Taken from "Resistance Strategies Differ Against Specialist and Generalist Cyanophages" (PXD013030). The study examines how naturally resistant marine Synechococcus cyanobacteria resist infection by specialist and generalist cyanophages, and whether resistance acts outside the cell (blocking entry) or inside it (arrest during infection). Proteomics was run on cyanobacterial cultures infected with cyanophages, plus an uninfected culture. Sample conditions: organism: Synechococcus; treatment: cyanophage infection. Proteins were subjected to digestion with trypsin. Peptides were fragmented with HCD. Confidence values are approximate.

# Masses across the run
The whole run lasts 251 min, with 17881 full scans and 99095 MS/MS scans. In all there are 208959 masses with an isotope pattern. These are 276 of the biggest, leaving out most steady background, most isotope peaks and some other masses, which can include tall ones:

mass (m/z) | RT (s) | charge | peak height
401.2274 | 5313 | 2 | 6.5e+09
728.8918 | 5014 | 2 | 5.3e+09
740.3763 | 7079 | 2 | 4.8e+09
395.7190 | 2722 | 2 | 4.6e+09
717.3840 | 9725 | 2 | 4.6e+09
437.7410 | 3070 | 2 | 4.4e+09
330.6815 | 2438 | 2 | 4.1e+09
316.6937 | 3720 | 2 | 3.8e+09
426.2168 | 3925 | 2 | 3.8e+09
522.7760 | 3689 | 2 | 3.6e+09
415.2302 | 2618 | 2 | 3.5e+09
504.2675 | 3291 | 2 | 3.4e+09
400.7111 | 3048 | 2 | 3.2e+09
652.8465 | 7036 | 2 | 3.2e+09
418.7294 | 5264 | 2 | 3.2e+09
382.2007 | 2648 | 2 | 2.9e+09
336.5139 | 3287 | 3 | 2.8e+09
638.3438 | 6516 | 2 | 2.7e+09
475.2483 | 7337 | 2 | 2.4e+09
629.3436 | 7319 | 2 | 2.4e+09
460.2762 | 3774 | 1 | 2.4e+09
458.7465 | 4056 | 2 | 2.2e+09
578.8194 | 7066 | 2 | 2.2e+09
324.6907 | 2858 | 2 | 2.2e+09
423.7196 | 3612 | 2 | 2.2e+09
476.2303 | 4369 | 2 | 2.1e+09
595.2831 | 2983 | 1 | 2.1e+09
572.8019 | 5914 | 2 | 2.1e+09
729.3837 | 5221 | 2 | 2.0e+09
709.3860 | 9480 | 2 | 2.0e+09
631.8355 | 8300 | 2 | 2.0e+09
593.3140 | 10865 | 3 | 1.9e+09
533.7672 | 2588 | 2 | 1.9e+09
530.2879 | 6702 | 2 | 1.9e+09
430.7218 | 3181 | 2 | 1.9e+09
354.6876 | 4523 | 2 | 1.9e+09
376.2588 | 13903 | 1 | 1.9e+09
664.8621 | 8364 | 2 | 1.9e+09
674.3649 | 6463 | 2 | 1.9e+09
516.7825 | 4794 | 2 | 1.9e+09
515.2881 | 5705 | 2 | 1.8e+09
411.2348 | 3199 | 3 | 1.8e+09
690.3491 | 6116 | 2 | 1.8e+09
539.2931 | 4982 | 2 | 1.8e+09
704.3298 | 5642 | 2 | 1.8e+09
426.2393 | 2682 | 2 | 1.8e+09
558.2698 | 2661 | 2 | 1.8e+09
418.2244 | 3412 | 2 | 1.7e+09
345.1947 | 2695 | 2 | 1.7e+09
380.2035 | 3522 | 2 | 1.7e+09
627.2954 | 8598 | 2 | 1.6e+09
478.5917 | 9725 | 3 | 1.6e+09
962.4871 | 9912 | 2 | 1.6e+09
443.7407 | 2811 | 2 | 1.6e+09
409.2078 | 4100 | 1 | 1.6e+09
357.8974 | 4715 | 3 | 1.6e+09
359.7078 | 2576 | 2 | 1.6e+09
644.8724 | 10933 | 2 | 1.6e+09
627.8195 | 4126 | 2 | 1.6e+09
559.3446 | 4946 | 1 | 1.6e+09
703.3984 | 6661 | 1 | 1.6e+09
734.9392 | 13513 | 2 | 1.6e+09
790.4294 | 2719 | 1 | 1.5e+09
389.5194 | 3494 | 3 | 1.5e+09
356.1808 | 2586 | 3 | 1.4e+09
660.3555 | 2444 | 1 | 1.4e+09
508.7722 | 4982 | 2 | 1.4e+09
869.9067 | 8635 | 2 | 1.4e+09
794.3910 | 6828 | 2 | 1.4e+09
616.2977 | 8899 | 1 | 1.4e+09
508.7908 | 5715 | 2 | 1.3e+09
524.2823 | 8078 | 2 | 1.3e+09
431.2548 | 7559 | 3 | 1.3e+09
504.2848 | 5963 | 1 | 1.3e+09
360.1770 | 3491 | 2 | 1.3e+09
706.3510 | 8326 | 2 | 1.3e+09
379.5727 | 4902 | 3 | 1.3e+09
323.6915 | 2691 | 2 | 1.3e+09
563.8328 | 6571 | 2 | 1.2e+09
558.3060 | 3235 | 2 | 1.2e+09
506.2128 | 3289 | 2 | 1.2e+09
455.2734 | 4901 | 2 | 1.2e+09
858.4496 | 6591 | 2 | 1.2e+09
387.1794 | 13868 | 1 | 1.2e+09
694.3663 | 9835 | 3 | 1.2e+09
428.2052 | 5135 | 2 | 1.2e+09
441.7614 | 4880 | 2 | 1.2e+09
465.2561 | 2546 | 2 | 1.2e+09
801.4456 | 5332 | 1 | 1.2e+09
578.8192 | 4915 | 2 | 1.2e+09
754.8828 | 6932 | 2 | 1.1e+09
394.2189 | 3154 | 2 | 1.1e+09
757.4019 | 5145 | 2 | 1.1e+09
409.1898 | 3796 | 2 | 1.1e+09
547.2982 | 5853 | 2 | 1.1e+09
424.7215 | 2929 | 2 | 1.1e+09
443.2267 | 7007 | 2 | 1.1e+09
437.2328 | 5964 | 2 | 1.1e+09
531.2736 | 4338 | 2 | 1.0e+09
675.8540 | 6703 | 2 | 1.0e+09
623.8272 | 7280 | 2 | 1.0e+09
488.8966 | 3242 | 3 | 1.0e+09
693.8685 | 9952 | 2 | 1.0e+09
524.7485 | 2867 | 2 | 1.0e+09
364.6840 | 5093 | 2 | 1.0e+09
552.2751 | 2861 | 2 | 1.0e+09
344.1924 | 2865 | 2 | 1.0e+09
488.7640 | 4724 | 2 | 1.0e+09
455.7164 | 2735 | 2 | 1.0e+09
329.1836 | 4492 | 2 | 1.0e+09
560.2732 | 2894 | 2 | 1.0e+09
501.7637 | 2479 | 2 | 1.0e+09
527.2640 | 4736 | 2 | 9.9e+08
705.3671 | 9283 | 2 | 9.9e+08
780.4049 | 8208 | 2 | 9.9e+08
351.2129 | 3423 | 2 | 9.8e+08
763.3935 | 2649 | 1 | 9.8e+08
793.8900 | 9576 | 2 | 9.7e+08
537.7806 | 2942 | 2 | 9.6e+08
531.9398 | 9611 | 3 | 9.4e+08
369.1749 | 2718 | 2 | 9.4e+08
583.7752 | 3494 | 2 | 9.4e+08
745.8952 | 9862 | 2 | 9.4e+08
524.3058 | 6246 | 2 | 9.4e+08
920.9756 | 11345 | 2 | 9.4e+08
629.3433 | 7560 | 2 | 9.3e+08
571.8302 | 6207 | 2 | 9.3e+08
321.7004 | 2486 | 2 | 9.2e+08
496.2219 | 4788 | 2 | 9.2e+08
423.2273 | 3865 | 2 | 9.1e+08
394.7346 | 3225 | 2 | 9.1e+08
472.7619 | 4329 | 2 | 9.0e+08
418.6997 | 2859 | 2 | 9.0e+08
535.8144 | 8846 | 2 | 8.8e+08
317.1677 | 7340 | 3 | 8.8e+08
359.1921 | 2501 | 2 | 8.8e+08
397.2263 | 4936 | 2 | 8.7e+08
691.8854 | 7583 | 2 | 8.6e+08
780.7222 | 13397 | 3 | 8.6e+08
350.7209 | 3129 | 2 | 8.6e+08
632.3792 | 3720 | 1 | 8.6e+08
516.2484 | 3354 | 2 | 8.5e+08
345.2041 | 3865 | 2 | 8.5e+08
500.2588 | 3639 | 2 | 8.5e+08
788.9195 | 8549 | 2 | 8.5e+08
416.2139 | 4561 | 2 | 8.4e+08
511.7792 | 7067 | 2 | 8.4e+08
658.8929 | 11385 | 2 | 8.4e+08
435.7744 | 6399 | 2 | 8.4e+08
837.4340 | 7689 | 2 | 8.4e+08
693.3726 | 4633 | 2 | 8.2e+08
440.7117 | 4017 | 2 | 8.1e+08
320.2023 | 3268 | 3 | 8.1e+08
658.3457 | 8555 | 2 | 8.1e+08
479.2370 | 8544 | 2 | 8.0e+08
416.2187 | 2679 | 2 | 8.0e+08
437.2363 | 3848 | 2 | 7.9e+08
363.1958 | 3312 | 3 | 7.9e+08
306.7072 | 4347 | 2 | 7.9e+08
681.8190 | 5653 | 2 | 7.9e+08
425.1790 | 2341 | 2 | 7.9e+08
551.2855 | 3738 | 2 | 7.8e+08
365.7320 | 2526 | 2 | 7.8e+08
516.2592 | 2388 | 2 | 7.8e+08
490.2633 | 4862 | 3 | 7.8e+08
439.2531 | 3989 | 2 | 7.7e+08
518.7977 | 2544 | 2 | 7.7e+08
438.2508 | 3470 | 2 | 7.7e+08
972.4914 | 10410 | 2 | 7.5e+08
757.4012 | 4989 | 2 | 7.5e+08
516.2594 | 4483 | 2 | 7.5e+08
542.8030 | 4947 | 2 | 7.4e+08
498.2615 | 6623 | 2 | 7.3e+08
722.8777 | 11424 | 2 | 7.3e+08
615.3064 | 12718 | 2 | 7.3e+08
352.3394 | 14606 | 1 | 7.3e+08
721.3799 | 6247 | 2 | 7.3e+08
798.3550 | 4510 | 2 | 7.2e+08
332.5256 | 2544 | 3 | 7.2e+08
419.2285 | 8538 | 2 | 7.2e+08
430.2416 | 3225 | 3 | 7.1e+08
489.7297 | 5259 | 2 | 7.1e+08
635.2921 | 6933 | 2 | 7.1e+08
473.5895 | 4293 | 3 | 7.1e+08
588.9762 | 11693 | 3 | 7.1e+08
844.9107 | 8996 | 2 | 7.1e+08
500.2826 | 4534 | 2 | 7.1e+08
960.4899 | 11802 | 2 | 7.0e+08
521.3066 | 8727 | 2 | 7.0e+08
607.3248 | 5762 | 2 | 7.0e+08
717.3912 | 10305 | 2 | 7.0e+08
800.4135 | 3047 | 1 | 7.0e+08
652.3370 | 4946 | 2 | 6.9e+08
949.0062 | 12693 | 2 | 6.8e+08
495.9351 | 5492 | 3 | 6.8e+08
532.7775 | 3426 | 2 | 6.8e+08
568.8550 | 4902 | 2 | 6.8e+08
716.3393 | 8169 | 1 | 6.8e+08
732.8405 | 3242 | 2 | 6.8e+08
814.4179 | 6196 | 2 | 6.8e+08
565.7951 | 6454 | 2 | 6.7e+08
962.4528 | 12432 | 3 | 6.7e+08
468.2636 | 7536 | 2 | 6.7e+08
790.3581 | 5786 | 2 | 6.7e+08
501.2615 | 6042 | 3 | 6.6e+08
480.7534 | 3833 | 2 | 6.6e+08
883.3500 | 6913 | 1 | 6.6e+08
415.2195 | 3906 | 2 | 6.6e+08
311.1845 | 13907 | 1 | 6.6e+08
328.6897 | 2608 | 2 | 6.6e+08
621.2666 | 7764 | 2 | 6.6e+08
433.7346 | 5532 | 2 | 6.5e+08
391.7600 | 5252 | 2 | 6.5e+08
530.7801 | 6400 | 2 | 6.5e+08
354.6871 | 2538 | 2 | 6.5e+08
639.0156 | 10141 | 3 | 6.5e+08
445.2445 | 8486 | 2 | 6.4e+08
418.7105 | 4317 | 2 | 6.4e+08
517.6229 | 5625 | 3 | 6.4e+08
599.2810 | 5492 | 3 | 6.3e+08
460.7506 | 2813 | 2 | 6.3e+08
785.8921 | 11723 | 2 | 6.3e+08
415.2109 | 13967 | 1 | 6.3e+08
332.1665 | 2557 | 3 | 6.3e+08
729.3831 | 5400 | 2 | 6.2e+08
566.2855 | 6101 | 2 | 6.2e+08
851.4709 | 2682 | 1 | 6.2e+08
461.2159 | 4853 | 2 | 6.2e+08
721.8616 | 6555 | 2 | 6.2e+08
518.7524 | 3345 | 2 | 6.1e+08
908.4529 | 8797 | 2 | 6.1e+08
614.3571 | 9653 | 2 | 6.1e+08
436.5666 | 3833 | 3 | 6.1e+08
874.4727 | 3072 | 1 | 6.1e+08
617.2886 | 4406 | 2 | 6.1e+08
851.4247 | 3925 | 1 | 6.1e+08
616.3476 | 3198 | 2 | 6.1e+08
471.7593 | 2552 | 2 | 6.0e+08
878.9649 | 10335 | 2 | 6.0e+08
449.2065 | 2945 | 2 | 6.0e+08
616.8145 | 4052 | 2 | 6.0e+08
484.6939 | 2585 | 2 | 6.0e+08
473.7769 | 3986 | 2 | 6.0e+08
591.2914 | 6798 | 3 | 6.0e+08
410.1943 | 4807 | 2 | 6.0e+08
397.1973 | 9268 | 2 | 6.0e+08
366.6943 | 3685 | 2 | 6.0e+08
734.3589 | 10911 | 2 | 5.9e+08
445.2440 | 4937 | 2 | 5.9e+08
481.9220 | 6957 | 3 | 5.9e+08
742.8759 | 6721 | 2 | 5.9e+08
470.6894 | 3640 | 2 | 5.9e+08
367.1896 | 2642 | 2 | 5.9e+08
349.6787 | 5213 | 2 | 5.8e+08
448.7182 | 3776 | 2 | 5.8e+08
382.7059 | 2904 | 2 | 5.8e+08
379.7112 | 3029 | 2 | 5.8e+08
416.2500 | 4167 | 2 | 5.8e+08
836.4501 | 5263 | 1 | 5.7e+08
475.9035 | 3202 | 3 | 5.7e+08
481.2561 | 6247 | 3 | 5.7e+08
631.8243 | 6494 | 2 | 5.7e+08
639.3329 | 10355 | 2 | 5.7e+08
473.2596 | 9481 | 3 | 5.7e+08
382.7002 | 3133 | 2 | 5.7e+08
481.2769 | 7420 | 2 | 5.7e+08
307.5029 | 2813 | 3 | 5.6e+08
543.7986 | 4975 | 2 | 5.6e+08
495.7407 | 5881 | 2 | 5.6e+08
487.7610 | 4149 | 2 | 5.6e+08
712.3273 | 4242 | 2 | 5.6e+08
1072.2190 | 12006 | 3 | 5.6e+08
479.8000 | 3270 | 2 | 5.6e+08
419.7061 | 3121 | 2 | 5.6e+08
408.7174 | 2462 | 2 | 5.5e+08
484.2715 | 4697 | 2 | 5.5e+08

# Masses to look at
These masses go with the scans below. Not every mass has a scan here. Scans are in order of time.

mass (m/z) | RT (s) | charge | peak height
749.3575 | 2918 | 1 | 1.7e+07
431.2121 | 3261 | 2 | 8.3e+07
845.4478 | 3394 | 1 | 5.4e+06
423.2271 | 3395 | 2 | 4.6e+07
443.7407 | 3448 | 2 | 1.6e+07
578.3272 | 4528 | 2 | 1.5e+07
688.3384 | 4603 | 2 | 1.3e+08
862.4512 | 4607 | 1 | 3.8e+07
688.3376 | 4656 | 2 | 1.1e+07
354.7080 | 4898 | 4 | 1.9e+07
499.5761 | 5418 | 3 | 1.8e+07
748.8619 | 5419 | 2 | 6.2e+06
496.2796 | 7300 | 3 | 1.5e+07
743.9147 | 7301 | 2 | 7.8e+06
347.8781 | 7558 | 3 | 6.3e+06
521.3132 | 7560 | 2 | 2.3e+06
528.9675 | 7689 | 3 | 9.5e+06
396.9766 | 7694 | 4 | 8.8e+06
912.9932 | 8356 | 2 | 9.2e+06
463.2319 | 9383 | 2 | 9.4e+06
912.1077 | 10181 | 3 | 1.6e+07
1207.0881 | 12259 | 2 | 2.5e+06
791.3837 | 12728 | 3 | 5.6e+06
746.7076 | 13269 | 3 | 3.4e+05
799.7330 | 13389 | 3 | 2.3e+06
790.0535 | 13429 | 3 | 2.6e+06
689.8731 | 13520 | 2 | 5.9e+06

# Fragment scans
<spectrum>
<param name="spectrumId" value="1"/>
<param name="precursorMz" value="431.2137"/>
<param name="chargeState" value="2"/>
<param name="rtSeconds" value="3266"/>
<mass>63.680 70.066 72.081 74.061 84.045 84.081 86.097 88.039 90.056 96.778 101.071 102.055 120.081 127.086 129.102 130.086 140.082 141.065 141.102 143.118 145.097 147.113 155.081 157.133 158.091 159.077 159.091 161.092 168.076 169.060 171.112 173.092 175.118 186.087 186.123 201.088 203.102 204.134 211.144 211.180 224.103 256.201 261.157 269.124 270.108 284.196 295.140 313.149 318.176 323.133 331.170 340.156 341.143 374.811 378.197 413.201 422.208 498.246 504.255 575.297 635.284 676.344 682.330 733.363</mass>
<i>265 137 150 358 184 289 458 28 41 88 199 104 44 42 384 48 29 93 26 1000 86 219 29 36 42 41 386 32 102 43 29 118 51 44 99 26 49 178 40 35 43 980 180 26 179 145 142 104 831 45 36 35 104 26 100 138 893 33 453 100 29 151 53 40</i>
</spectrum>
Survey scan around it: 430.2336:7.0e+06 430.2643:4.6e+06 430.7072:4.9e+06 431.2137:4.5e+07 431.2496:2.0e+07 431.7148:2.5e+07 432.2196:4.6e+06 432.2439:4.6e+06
Putative IDs: {"QGTAWGGGK": "99%"}
Fragment assignments:
p-H2O^2+ 422.208
y4 318.176
y5 504.255
imm(W) 159.091
y1-H2O 129.102
imm(T) 74.061
imm(K-NH3) 84.081
y1 147.113
a1 101.071
imm(Q-NH3) 84.045
y3 261.157
b3-NH3 270.108
y2 204.134
y7 676.344
int. TA 173.092
b4-NH3 341.143
b2-H2O 168.076
y6 575.297
y2-H2O 186.123
int. GT-H2O 141.065
int. TA-CO 145.097
y1-NH3 130.086
b2 186.087
b2-NH3 169.060
a2 158.091
int. GT 159.077
y8 733.363
b4-H2O 340.156
int. TA-H2O 155.081
b3-H2O 269.124

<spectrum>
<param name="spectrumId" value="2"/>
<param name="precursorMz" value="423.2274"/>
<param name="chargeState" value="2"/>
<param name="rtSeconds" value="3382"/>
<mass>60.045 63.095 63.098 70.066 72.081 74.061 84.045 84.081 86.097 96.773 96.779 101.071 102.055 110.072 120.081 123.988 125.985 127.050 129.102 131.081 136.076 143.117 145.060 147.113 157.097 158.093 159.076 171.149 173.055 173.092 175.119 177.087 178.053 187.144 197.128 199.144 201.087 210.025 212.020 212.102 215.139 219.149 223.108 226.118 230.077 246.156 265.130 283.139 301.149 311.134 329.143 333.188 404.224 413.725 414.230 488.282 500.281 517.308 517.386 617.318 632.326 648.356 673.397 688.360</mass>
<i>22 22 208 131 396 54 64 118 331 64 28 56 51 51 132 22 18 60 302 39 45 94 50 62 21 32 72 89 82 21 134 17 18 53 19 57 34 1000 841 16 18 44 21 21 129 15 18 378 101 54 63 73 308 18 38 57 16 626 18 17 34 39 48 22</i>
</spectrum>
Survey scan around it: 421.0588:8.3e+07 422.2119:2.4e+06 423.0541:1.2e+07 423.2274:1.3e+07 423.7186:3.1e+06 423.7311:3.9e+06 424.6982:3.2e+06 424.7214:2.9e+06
Putative IDs: {"GDGVIASAR": "99%"}
Fragment assignments:
y5 517.308
imm(V) 72.081
imm(L/I) 86.097
y4 404.224
y1 175.119
b3 230.077
a4 301.149
b2 173.055
y3 333.188
b4 329.143
b4-H2O 311.134
a2 145.060
y7 673.397
y1-NH3 158.093
imm(S) 60.045
y5-NH3 500.281
y2 246.156

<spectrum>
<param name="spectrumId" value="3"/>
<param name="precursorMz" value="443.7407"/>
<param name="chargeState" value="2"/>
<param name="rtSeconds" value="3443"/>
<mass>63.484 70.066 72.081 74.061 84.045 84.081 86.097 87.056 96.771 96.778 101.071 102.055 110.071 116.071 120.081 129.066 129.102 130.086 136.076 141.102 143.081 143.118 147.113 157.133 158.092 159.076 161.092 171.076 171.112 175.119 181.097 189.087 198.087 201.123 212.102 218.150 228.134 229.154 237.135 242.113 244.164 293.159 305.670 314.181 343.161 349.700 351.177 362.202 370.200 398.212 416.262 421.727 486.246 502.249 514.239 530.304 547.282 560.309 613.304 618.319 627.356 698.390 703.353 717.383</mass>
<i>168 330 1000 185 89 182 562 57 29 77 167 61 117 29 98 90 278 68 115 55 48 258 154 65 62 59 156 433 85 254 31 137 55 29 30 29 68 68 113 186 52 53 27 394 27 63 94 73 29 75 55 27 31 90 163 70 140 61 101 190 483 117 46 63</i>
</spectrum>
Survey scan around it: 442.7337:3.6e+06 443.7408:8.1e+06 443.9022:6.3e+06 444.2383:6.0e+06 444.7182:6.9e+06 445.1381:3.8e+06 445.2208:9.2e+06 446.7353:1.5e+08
Putative IDs: {"TSAPNLQR": "98%"}
Fragment assignments:
imm(L/I) 86.097
y5 627.356
b2-H2O 171.076
y5^2+ 314.181
imm(P) 70.066
y1 175.119
b3-H2O 242.113
a1 74.061
imm(Q) 101.071
a2 161.092
b2 189.087
y6 698.390
imm(Q-NH3) 84.045
y4 530.304
int. NL 228.134
y6^2+ 349.700
y1-NH3 158.092
int. SA 159.076
imm(N) 87.056
y3 416.262
int. PN 212.102
y5-NH3^2+ 305.670

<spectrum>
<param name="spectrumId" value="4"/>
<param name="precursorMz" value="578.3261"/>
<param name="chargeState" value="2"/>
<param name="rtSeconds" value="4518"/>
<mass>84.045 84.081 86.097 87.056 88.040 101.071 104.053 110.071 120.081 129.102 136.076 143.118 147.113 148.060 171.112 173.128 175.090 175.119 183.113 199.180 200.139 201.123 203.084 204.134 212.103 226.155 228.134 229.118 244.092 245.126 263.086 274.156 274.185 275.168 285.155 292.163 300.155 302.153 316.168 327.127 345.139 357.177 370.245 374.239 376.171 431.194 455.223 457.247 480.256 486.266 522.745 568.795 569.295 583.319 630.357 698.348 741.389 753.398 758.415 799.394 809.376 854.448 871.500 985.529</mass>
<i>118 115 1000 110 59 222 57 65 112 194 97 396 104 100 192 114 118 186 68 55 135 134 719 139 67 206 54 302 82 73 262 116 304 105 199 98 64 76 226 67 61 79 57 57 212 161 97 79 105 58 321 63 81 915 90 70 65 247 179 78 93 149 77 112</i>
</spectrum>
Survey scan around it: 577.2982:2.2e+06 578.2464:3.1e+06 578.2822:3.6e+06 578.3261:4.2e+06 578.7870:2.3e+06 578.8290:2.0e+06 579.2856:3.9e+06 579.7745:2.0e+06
Putative IDs: {"VANIQQQVAGK": "98%"}
Fragment assignments:
imm(L/I) 86.097
a2 143.118
imm(Q) 101.071
b3 285.155
y1-H2O 129.102
b2 171.112
y7 758.415
y2 204.134
imm(Q-NH3) 84.045
imm(K-NH3) 84.081
imm(N) 87.056
y3 275.168
y1 147.113
y6 630.357
y8 871.500
y7-NH3 741.389
y4 374.239
int. VAG 228.134

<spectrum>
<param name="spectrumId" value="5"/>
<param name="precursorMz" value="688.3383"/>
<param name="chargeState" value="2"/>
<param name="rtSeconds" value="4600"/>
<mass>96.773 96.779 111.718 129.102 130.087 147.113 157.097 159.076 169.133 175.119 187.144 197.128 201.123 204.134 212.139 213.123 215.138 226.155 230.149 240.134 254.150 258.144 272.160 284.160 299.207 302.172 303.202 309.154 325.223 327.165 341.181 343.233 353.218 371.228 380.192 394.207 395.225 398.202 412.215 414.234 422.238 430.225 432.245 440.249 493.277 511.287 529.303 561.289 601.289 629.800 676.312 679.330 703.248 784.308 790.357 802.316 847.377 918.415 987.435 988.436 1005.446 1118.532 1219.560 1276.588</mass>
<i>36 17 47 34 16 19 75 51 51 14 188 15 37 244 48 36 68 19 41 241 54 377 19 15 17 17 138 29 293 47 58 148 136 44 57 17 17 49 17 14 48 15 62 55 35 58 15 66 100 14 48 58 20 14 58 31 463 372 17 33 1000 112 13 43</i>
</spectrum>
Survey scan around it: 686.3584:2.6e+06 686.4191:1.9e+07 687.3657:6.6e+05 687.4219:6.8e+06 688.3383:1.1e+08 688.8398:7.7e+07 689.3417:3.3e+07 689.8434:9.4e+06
Putative IDs: {"VGTISAGNDEEVGK": "99%"}
Fragment assignments:
y10 1005.446
y8 847.377
b3 258.144
y9 918.415
y2 204.134
b3-H2O 240.134
int. TI-CO 187.144
a4 343.233
y3 303.202
b4-H2O 353.218
y11 1118.532
y12-H2O^2+ 601.289
b2 157.097
int. TI 215.138
y5 561.289
y4 432.245
p-H2O^2+ 679.330
b6-H2O 511.287
y7 790.357
b5-H2O 440.249
int. GTI-H2O 254.150
int. GT 159.076
y6 676.312
b4 371.228
y13 1276.588
a3 230.149
int. IS 201.123
a2 129.102
y1 147.113
int. GTI 272.160
y10-H2O 987.435
int. TIS 302.172
y1-NH3 130.087
int. TIS-H2O 284.160
int. TI-H2O 197.128
y13-H2O^2+ 629.800
y4-H2O 414.234

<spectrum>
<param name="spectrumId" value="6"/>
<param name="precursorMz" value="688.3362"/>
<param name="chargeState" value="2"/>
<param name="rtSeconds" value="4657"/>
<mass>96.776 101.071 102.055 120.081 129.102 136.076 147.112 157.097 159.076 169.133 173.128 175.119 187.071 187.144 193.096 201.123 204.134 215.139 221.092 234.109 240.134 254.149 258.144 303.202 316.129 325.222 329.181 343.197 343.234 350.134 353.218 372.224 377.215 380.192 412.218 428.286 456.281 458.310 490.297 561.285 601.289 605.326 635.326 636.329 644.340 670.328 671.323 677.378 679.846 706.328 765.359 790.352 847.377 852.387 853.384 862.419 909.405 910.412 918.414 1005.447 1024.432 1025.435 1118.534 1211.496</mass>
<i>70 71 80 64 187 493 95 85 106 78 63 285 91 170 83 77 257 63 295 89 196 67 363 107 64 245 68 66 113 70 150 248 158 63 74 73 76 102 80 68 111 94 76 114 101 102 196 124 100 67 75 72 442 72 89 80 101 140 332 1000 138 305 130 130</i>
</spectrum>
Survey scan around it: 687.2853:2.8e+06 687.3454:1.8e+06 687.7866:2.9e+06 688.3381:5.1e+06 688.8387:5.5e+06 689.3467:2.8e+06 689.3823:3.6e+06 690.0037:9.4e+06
The same precursor as scan 5. Shared peaks include that scan's y2, y3, y5, y7, y8, y9, y10 and y11.
Putative IDs: {"VGTISAGNDEEVGK": "99%"}
Fragment assignments:
y10 1005.447
y8 847.377
b3 258.144
y9 918.414
y2 204.134
b3-H2O 240.134
a2 129.102
b4-H2O 353.218
y11 1118.534
y12-H2O^2+ 601.289
y3 303.202
y1 147.112
b2 157.097
imm(E) 102.055
y7 790.352
int. ISAG 329.181
y5 561.285

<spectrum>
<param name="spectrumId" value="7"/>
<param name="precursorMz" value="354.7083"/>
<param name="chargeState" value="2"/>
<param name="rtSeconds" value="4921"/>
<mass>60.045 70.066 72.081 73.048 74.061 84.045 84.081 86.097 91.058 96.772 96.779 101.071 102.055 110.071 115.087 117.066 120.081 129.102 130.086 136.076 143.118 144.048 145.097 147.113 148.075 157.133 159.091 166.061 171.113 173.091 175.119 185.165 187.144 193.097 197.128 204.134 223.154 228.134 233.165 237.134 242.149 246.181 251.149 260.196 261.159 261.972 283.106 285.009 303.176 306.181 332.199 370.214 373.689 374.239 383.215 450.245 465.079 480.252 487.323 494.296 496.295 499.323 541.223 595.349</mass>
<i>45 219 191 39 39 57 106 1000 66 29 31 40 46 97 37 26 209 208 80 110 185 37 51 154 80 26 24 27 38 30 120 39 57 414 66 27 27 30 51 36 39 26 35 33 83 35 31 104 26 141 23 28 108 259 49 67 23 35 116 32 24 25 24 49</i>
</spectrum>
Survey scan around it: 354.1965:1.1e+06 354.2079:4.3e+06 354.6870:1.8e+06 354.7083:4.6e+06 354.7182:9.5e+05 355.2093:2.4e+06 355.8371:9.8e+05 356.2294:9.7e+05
Putative IDs: {"FTKAGGK": "55%"}
Fragment assignments:
imm(F) 120.081
y1-H2O 129.102
y1 147.113
imm(K-NH3) 84.081
y3 261.159
y1-NH3 130.086
imm(T) 74.061
y2 204.134
y4 332.199

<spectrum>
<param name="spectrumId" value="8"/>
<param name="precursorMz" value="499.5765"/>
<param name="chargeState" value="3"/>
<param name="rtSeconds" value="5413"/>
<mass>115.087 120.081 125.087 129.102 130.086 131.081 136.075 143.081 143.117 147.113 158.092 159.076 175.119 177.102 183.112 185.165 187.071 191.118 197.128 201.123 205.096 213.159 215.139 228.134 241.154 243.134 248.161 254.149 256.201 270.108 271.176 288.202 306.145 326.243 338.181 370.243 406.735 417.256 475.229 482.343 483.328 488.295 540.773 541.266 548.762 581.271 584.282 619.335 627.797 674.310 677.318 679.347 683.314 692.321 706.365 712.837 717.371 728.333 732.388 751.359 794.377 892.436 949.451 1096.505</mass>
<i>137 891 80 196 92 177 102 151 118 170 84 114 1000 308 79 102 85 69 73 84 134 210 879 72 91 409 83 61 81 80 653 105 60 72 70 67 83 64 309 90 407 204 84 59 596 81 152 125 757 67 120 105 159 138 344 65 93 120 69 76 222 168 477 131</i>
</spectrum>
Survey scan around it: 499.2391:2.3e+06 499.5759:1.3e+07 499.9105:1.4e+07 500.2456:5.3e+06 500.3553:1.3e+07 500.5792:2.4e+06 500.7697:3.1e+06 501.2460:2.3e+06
Putative IDs: {"LESAFGGESMANRK": "99%"}
Fragment assignments:
imm(F) 120.081
a2 215.139
y12^2+ 627.797
y10^2+ 548.762
y9 949.451
b2 243.134
y6 706.365
y9^2+ 475.229
int. FG-CO 177.102
y4 488.295
y1-H2O 129.102
int. SA-CO 131.081
y1 147.113
y8 892.436
y13-H2O^2+ 683.314
y11^2+ 584.282
y13^2+ 692.321
int. FG 205.096
y5 619.335
int. SA 159.076
y1-NH3 130.086
int. GE 187.071
y3 417.256
int. SAF 306.145

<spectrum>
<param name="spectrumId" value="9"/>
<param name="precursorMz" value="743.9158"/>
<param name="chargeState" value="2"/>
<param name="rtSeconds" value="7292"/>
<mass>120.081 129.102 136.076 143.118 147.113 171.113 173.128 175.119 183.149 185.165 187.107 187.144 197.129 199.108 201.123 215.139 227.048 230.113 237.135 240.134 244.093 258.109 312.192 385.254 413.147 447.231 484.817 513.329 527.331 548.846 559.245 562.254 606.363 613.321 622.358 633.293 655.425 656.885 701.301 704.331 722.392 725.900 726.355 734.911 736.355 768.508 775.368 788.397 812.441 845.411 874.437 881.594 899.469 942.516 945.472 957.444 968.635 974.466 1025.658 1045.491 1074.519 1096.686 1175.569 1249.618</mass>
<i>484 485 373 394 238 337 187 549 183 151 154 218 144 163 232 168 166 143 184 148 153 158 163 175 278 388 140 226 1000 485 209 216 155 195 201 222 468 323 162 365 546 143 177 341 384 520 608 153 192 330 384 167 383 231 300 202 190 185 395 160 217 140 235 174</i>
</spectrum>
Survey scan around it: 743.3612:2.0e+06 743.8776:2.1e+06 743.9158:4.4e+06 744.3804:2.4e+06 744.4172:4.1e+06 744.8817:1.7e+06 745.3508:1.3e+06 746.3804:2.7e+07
Putative IDs: {"SSTDAGSLLKPALAR": "99%"}
Fragment assignments:
y5 527.331
y1 175.119
y7 768.508
y11^2+ 548.846
y6 655.425
y10 1025.658
p-H2O^2+ 734.911
y13^2+ 656.885
y10^2+ 513.329
y9 968.635
y8 881.594
b3-H2O 258.109
y12^2+ 606.363
int. DAG 244.093
y11 1096.686
y9^2+ 484.817
Likely interfering peptide: TPLTEAVAAADSQGR, charge 2, m/z 743.88; its peaks: b2 199.108, b3 312.192, y4 447.231, b6 613.321, y6 633.293, y7 704.331, y8 775.368, y9 874.437, y10 945.472, y11 1074.519, y12 1175.569

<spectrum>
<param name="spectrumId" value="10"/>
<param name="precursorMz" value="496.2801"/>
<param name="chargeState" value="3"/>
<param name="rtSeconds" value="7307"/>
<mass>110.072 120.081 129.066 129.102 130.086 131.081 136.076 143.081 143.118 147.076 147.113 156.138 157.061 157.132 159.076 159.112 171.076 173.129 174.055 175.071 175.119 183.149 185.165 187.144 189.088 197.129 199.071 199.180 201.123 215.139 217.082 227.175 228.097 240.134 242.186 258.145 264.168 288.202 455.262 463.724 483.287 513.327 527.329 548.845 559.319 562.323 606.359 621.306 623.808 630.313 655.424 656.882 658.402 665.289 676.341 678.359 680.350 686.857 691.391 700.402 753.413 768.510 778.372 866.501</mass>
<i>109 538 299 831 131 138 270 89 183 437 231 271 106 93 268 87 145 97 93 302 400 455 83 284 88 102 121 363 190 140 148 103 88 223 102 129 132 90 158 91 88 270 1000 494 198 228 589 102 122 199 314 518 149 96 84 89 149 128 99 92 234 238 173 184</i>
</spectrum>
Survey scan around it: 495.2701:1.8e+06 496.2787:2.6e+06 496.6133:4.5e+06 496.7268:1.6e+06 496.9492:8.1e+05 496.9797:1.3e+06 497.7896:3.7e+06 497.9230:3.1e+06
Same neutral mass as scan 9, in a different charge state and at about the same time. Recurring here: scan 9's y1, y5, y6, y7, y10^2+, y11^2+, y12^2+ and y13^2+.
Putative IDs: {"SSTDAGSLLKPALAR": "99%"}
Fragment assignments:
y5 527.329
y12^2+ 606.359
y13^2+ 656.882
y11^2+ 548.845
a2 147.076
y1 175.119
y6 655.424
b2 175.071
y10^2+ 513.327
y7 768.510
int. GSL-H2O 240.134
y5^2+ 264.168
int. GSL 258.145
b2-H2O 157.061
y14-H2O^2+ 691.391
y14^2+ 700.402

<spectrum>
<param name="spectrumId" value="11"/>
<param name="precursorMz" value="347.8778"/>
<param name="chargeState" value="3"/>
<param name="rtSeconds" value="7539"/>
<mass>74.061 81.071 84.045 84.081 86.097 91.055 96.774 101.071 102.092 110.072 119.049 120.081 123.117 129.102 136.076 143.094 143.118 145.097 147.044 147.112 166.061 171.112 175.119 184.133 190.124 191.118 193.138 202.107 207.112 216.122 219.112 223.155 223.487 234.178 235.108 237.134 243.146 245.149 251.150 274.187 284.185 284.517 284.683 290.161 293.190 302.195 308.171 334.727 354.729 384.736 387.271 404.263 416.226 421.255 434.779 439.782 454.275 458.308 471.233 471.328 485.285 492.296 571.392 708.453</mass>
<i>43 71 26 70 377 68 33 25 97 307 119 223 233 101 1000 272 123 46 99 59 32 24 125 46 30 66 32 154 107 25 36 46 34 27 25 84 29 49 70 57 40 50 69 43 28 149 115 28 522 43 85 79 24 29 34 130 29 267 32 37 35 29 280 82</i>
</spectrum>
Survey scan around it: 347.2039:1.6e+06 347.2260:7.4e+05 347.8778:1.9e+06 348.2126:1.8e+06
Putative IDs: {"YAVHLALVR": "99%"}
Fragment assignments:
imm(Y) 136.076
y6^2+ 354.729
imm(L/I) 86.097
imm(H) 110.072
y5 571.392
y4 458.308
y8^2+ 439.782
y1 175.119
int. AV-CO 143.118
int. AVH 308.171
a2 207.112
y3 387.271
int. VH 237.134
y6 708.453
y7^2+ 404.263
int. HL 251.150
y2 274.187
int. HL-CO 223.155
b4 471.233
int. AVHL 421.255
b2 235.108
int. AV 171.112

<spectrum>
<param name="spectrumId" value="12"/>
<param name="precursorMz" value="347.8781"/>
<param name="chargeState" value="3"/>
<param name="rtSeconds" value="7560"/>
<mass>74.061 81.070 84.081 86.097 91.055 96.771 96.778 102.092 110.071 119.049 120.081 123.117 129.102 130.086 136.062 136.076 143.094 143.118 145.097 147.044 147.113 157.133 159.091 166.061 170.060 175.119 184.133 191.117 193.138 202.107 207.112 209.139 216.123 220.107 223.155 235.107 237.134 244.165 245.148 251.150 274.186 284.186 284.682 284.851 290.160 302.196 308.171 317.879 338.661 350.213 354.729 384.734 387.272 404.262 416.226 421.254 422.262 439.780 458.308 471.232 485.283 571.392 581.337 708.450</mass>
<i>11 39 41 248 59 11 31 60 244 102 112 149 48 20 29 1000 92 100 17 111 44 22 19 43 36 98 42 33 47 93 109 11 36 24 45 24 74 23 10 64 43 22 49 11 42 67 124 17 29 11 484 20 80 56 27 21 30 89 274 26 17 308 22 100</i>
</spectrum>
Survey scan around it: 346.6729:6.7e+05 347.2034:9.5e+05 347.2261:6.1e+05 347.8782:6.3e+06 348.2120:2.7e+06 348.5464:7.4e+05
Same precursor as scan 11 and at about the same time. Shared peaks include that scan's y2, y3, y4, y5, y6, y6^2+, y7^2+ and y8^2+.
Putative IDs: {"YAVHLALVR": "99%"}
Fragment assignments:
imm(Y) 136.076
y6^2+ 354.729
y5 571.392
y4 458.308
imm(L/I) 86.097
imm(H) 110.071
int. AVH 308.171
a2 207.112
y6 708.450
y1 175.119
y8^2+ 439.780
y3 387.272
int. VH 237.134
int. HL 251.150
y7^2+ 404.262
int. HL-CO 223.155
y2 274.186
b4 471.232
b2 235.107
int. AVHL 421.254
int. VH-CO 209.139

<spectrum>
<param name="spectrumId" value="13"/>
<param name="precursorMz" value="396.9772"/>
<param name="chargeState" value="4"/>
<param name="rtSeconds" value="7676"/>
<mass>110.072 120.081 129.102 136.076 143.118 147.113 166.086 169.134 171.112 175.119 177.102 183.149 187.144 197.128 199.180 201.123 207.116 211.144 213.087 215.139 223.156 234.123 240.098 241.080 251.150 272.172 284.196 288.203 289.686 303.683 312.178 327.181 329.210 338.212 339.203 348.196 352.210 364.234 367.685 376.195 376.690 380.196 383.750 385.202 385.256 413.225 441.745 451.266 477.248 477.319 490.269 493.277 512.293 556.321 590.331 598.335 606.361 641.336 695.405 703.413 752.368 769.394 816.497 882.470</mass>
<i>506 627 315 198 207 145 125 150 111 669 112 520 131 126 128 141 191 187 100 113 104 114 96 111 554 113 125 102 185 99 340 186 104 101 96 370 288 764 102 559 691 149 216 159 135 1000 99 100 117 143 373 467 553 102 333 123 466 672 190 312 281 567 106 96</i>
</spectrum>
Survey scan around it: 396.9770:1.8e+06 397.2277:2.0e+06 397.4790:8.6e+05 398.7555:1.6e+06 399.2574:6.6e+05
Putative IDs: {"ILHLEPIQEVTHR": "98%"}
Fragment assignments:
y3 413.225
b3 364.234
y6-NH3^2+ 376.690
y5 641.336
y1 175.119
y6 769.394
y6-H2O^2+ 376.195
int. LH 251.150
y4 512.293
int. PI-CO 183.149
imm(H) 110.072
int. LHLE 493.277
b5 606.361
y8^2+ 490.269
y2 312.178
b6 703.413
b6^2+ 352.210
y6-NH3 752.368
y3^2+ 207.116
int. PI 211.144
y8^3+ 327.181
y6^2+ 385.202
int. HLE 380.196
b4 477.319
int. VT 201.123
a2 199.180
int. HLEP 477.248
b7 816.497
int. LH-CO 223.156
b5^2+ 303.683
y7^2+ 441.745
int. PIQ 339.203

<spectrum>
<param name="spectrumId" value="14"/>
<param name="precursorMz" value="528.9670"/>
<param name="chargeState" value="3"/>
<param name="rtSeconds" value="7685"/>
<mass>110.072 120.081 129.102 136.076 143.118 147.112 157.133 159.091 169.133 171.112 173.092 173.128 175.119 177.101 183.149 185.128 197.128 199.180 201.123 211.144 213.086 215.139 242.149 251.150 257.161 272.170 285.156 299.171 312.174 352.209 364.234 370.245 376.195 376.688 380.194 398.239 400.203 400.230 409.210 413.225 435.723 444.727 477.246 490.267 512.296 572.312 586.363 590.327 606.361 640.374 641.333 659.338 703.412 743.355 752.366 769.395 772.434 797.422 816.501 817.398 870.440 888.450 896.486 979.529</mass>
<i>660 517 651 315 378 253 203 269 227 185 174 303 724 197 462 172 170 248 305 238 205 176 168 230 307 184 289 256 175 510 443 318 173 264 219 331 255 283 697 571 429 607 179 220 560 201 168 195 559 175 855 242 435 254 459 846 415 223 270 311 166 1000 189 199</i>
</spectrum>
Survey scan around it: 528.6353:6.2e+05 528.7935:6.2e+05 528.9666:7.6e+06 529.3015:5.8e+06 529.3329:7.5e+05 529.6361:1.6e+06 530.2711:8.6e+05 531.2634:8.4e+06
Same neutral mass as scan 13, in a different charge state and at about the same time. The peaks in common include that scan's b7, y1, y2, y3, y4, y5, y6 and y8^2+.
Putative IDs: {"ILHLEPIQEVTHR": "99%"}
Fragment assignments:
y5 641.333
y6 769.395
y1 175.119
imm(H) 110.072
y3 413.225
y4 512.296
b5 606.361
b6^2+ 352.209
y6-NH3 752.366
b3 364.234
b6 703.412
b7 816.501
y6-NH3^2+ 376.688
a2 199.180
y8^2+ 490.267
int. HLE 380.194
y8 979.529
int. HLEP 477.246
y2 312.174
y6-H2O^2+ 376.195

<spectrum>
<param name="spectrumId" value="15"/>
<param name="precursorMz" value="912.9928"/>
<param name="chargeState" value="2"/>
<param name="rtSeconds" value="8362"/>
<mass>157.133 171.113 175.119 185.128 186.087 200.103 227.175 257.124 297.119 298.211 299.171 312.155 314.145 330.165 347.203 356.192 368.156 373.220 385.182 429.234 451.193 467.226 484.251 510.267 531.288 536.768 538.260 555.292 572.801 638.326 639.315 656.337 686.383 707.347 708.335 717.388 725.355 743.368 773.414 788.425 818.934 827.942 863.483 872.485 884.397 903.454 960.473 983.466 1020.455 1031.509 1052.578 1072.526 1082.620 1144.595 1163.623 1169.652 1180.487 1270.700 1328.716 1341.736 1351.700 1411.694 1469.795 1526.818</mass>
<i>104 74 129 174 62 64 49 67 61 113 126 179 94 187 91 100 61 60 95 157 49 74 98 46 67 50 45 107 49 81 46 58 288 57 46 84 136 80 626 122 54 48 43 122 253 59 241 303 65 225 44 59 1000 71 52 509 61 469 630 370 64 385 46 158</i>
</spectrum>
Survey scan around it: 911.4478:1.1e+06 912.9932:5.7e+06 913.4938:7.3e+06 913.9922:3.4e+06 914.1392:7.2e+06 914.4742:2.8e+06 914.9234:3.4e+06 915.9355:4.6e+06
Putative IDs: {"VAQGQATSPLVSPLEATR": "99%"}
Fragment assignments:
y10 1082.620
y7 773.414
y11 1169.652
y12 1270.700
y13 1341.736
y6 686.383
y15 1526.818
b8-H2O 725.355
y1 175.119
b3 299.171
y8 872.485
b6 555.292
b4 356.192
b5 484.251
int. AQGQ 385.182
int. QGQ 314.145
y3 347.203
b7-H2O 638.326
b8 743.368
b5-NH3 467.226
b2 171.113
int. AQG 257.124
int. AQ 200.103
int. QG 186.087
b7 656.337
y16-H2O^2+ 818.934
y16^2+ 827.942
b7-NH3 639.315
y14 1469.795
b6-NH3 538.260
b11 1052.578

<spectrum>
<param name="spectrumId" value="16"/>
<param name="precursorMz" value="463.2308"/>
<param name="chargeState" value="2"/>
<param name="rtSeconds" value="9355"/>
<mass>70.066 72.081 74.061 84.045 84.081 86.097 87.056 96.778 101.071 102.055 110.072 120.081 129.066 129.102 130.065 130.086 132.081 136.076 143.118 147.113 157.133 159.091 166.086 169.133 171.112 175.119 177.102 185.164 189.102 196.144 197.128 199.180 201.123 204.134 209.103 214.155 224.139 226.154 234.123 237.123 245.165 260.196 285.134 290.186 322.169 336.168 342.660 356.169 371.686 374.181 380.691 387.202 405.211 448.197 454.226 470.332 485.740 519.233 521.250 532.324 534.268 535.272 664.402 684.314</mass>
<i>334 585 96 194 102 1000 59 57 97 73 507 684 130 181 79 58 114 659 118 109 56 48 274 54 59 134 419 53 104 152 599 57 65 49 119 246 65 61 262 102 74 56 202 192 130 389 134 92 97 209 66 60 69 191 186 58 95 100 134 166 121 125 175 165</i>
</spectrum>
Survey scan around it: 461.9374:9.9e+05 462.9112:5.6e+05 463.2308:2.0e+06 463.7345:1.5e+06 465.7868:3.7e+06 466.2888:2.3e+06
Putative IDs: {"QIYFHAF": "98%"}
Fragment assignments:
imm(L/I) 86.097
imm(F) 120.081
imm(Y) 136.076
imm(H) 110.072
b5-H2O^2+ 336.168
y1 166.086
a2 214.155
y3 374.181
int. FH 285.134
imm(Q-NH3) 84.045
int. YFH 448.197
p-H2O^2+ 454.226
y5 684.314
y5^2+ 342.660
y4 521.250
b4-H2O 534.268
int. HA 209.103
y2 237.123
int. YFHA 519.233
a1 101.071
b6-H2O^2+ 371.686
y3-H2O 356.169
b3 405.211
b6^2+ 380.691
b2-H2O 224.139
b3-H2O 387.202

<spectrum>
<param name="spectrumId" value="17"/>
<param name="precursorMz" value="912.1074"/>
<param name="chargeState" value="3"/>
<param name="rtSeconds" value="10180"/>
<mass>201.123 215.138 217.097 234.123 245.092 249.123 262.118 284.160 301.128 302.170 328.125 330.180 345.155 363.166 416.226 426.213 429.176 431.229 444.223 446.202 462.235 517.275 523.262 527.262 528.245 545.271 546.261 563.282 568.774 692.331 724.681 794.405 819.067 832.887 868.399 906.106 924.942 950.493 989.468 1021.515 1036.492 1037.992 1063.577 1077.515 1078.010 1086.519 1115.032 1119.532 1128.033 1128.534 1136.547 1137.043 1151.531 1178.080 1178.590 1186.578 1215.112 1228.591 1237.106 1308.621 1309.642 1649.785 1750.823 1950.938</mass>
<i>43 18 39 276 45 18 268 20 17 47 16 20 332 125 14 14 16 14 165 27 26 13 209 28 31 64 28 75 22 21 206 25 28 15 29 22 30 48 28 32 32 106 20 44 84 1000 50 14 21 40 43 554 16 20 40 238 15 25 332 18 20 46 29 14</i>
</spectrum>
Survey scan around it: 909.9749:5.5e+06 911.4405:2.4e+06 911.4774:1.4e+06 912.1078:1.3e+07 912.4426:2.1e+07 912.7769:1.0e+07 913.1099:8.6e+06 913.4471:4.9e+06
Putative IDs: {"NFTVTPPEIALNEGDDRINDGQYR": "99%"}
Fragment assignments:
y19^2+ 1086.519
y20^2+ 1137.043
b3-H2O 345.155
y22^2+ 1237.106
a2 234.123
b2 262.118
y21^2+ 1186.578
y4 523.262
b4-H2O 444.223
b3 363.166
y18^2+ 1037.992
y19-NH3^2+ 1078.010
b5 563.282
b5-H2O 545.271
int. TVT 302.170
b2-NH3 245.092
y19-H2O^2+ 1077.515
int. TV 201.123
y9 1136.547
y20-NH3^2+ 1128.534
y8 1021.515
y16^2+ 924.942
y15^2+ 868.399
y17^2+ 989.468
b5-NH3 546.261
b4 462.235
y22-NH3^2+ 1228.591
y9^2+ 568.774
p-H2O^3+ 906.106
y20-H2O^2+ 1128.033
int. TVT-H2O 284.160
int. FT 249.123
y14^2+ 832.887

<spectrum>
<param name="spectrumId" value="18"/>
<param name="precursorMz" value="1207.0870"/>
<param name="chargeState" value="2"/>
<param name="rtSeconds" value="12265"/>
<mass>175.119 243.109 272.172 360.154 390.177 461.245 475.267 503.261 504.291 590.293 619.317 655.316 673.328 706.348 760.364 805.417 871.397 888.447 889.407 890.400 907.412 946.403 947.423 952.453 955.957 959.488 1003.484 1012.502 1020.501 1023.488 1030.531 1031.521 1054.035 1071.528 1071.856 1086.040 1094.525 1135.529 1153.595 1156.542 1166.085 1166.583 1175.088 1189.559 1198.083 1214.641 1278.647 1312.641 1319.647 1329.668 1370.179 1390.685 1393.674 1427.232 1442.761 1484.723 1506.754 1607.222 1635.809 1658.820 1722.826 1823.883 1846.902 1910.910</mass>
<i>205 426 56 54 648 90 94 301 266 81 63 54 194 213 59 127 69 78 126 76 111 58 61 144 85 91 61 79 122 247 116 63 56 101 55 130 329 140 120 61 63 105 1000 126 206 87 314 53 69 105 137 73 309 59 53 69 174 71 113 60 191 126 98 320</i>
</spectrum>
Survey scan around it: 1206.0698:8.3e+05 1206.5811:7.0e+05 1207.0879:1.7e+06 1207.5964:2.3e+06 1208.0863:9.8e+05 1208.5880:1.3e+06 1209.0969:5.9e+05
Putative IDs: {"(cam)-GQFISTSEIDALAAM(ox)VSDSNKR": "75%"}
Fragment assignments:
p-CH4SO^2+ 1175.088
b3 390.177
b2 243.109
y10 1094.525
y18 1910.910
y12 1278.647
y13 1393.674
b4 503.261
y4 504.291
y9 1023.488
y6 706.348
p-H2O^2+ 1198.083
y1 175.119
b6-H2O 673.328
y16 1722.826
y14 1506.754
y8 952.453
b10 1135.529
y20^2+ 1086.040
y7 805.417
b8-H2O 889.407
y17 1823.883
b9 1020.501
y10-CH4SO 1030.531
y15 1635.809
b8 907.412
y13-CH4SO 1329.668
a4 475.267
y9-CH4SO 959.488
y12-CH4SO 1214.641
y18^2+ 955.957
b5 590.293
y19^2+ 1012.502
y8-CH4SO 888.447
b13 1390.685
b12 1319.647
y5 619.317
b7-H2O 760.364
y20-CH4SO^2+ 1054.035
y14-CH4SO 1442.761

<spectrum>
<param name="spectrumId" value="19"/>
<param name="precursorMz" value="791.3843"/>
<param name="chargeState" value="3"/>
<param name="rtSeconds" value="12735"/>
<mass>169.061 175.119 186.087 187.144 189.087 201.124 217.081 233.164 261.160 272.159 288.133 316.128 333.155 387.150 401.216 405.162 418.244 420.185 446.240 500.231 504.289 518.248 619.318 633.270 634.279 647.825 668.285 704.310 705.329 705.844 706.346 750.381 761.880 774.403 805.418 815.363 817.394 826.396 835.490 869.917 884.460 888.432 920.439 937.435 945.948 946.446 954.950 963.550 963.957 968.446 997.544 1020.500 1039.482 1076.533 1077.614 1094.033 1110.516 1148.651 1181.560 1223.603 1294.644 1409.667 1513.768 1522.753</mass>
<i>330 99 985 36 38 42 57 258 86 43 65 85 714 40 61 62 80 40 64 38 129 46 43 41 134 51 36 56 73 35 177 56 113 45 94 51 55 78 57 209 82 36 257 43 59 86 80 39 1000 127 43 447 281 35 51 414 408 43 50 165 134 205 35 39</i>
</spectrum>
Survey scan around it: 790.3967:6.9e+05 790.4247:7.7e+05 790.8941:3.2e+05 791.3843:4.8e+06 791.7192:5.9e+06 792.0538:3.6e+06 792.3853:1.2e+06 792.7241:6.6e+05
Putative IDs: {"GQFISTSEIDALAAM(diox)VSDSNKR": "90%"}
Fragment assignments:
y18^2+ 963.957
b2 186.087
b3 333.155
y19^2+ 1020.500
y20^2+ 1094.033
y10 1110.516
b2-NH3 169.061
y9 1039.482
int. FI-CO 233.164
y17^2+ 920.439
y16^2+ 869.917
y13 1409.667
y6 706.346
y11 1223.603
y12 1294.644
y4 504.289
y8 968.446
y14^2+ 761.880
y1 175.119
y7 805.418
b9-NH3 946.446
int. FI 261.160
b3-NH3 316.128
a4 418.244
y18-H2O^2+ 954.950
y15^2+ 826.396
b4 446.240
int. STSE 405.162
int. SE 217.081
y15-H2O^2+ 817.394
y12^2+ 647.825
y5 619.318
int. IS 201.124
y14 1522.753
int. ST 189.087

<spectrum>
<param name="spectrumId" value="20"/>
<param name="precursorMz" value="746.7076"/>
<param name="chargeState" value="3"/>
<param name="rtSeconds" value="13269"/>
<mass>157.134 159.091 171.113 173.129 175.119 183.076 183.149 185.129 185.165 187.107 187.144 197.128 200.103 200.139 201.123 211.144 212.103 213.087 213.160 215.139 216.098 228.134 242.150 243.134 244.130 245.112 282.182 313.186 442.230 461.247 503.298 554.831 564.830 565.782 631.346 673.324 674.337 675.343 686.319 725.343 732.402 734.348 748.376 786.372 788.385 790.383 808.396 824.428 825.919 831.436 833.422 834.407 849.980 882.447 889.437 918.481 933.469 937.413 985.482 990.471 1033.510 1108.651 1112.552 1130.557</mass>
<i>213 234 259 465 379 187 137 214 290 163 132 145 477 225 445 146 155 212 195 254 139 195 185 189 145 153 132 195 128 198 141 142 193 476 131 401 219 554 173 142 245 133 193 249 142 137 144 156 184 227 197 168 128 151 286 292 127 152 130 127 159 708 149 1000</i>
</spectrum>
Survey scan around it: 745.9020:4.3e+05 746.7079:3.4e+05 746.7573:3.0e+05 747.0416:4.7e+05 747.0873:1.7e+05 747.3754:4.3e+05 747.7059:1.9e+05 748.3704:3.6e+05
Putative IDs: {"TVIDTMFEAVPDWTQTQVR picked at isotope +1": "90%"}
Fragment assignments:
y9 1130.557
y9^2+ 565.782
a2 173.129
b2 201.123
y1 175.119
y7 918.481
y6 732.402
imm(W) 159.091
y8 1033.510
y9-H2O 1112.552
b7 808.396
y4 503.298
b7-H2O 790.383
y5 631.346
b9-H2O 990.471

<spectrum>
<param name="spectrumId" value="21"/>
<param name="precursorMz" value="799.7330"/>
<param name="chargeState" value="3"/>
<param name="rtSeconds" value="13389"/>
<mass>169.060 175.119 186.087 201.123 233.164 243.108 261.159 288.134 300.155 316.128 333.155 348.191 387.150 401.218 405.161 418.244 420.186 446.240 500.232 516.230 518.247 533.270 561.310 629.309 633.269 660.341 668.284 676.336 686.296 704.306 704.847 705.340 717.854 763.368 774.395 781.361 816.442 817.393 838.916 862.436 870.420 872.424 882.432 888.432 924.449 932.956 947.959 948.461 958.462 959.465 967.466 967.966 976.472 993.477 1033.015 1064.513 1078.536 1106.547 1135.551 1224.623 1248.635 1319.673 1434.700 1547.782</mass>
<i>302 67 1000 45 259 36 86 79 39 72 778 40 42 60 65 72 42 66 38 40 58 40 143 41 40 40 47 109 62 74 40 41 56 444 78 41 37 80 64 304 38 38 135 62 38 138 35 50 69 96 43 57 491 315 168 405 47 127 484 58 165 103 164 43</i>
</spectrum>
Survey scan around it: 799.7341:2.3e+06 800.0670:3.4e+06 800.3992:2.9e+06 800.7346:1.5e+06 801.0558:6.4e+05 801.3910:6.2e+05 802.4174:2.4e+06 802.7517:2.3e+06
Compared with scan 19, the neutral mass is about 25.05 Da heavier. The peaks in common include scan 19's b2, b3, b4 and y1. Moved by the same mass: scan 19's y8 to 993.477, y9 to 1064.513, y10 to 1135.551, y11 to 1248.635, y12 to 1319.673.
Putative IDs: {"GQFISTSEIDALAAMVSDSNK(cam)R": "70%"}
Fragment assignments:
b2 186.087
b3 333.155
y18^2+ 976.472
y10 1135.551
y6 763.368
y9 1064.513
y8 993.477
y7 862.436
b2-NH3 169.060
int. FI-CO 233.164
y19^2+ 1033.015
y11 1248.635
y13 1434.700
y4 561.310
y17^2+ 932.956
y16^2+ 882.432
y20^2+ 1106.547
y5 676.336
y12 1319.673
int. FI 261.159
y14^2+ 774.395
a4 418.244
b3-NH3 316.128
y1 175.119
b4 446.240
int. STSE 405.161
y15^2+ 838.916
y18-NH3^2+ 967.966
y13^2+ 717.854
int. IS 201.123
y18-H2O^2+ 967.466
y14 1547.782
y12^2+ 660.341
int. FIS 348.191
b5 533.270
int. IDA 300.155
y17-NH3^2+ 924.449

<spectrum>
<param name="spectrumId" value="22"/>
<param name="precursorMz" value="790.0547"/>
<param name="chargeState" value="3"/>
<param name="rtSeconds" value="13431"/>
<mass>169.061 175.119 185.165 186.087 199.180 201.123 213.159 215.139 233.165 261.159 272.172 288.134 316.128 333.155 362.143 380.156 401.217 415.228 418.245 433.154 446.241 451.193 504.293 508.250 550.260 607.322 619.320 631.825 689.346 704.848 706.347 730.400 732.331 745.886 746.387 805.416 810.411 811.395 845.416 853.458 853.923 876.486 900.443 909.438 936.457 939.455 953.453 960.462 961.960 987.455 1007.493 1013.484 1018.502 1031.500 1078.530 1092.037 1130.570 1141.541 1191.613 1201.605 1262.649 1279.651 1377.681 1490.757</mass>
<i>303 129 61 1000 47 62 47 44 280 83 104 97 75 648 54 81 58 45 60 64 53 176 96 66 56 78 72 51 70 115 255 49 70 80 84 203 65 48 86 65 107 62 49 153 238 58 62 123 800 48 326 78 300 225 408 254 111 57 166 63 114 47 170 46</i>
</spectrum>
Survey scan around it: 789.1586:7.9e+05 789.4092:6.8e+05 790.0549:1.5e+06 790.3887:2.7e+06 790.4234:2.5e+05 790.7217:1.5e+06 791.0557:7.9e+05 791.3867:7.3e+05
Against scan 19, the neutral mass is about 3.99 Da lighter. Recurring here: scan 19's b2, b3, b4, y1, y4, y5, y6 and y7. Shifted by that mass, divided by the ion's charge: scan 19's y18^2+ to 961.960, y19^2+ to 1018.502, y20^2+ to 1092.037.
Putative IDs: {"GQFIS(fo)TSEIDALAAMVSDSNKR": "55%", "GQFIST(fo)SEIDALAAMVSDSNKR": "30%"}
Fragment assignments (top candidate):
b2 186.087
y18^2+ 961.960
b3 333.155
y10 1078.530
y9 1007.493
b2-NH3 169.061
y19^2+ 1018.502
int. FI-CO 233.165
y6 706.347
y20^2+ 1092.037
y8 936.457
y7 805.416
y13 1377.681
y11 1191.613
y1 175.119
y12 1262.649
y16^2+ 853.923
y4 504.293
y16-NH3^2+ 845.416
y14^2+ iso1 746.387
int. FI 261.159
y14^2+ 745.886
b3-NH3 316.128
y5 619.320
y13^2+ 689.346
y15^2+ 810.411
int. S(fo)TSE 433.154
y18-NH3^2+ 953.453
a4 418.245
b4 446.241
y12^2+ 631.825
y14 1490.757

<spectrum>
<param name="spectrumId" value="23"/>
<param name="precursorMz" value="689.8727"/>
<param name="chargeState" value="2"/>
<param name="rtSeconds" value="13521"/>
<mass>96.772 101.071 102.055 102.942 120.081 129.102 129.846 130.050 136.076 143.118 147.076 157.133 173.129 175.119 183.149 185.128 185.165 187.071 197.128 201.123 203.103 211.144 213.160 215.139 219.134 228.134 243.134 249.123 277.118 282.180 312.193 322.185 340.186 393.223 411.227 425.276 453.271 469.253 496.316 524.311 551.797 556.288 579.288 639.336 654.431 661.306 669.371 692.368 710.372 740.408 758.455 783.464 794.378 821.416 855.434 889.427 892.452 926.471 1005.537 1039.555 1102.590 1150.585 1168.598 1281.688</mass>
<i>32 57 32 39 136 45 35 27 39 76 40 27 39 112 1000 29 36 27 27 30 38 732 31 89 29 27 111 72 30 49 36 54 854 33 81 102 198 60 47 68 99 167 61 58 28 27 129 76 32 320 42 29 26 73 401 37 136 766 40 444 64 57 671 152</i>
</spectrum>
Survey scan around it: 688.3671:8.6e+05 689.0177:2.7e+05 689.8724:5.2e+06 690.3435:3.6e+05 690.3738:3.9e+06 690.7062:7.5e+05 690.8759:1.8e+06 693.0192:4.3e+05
Putative IDs: {"PLEIADALSFFR": "99%"}
Fragment assignments:
a2 183.149
b3 340.186
y8 926.471
b2 211.144
y10 1168.598
y9 1039.555
y7 855.434
y6 740.408
b4 453.271
y4 556.288
y11 1281.688
imm(F) 120.081
y5 669.371
y1 175.119
int. LE 243.134
a4 425.276
int. LE-CO 215.139
b5 524.311
y3 469.253
b6 639.336
y10-H2O 1150.585
y2 322.185
a5 496.316
int. LS-CO 173.129
a3 312.193
b7 710.372
imm(E) 102.055
int. LS 201.123
int. IA 185.128
int. AD 187.071
int. IA-CO 157.133

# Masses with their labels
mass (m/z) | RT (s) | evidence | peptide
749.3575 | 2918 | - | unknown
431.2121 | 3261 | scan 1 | QGTAWGGGK
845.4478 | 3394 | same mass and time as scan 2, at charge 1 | GDGVIASAR
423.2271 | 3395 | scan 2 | GDGVIASAR
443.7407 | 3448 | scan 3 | TSAPNLQR
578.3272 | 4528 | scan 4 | VANIQQQVAGK
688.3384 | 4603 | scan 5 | VGTISAGNDEEVGK
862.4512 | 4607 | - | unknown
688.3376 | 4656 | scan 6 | VGTISAGNDEEVGK
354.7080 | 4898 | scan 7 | FTKAGGK (uncertain)
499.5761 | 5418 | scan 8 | LESAFGGESMANRK
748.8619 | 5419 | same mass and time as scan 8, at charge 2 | LESAFGGESMANRK
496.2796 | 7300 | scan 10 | SSTDAGSLLKPALAR
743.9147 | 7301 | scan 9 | SSTDAGSLLKPALAR
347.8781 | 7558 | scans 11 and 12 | YAVHLALVR
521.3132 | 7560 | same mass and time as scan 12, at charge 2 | YAVHLALVR
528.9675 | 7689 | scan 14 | ILHLEPIQEVTHR
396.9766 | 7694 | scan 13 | ILHLEPIQEVTHR
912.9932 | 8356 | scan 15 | VAQGQATSPLVSPLEATR
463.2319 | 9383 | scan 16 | QIYFHAF
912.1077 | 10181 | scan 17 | NFTVTPPEIALNEGDDRINDGQYR
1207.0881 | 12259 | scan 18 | (cam)-GQFISTSEIDALAAM(ox)VSDSNKR (uncertain)
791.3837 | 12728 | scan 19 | GQFISTSEIDALAAM(diox)VSDSNKR
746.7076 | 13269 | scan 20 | TVIDTMFEAVPDWTQTQVR picked at isotope +1
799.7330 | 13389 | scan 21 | GQFISTSEIDALAAMVSDSNK(cam)R (uncertain)
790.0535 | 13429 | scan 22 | GQFIS(fo)TSEIDALAAMVSDSNKR (site uncertain)
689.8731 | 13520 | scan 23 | PLEIADALSFFR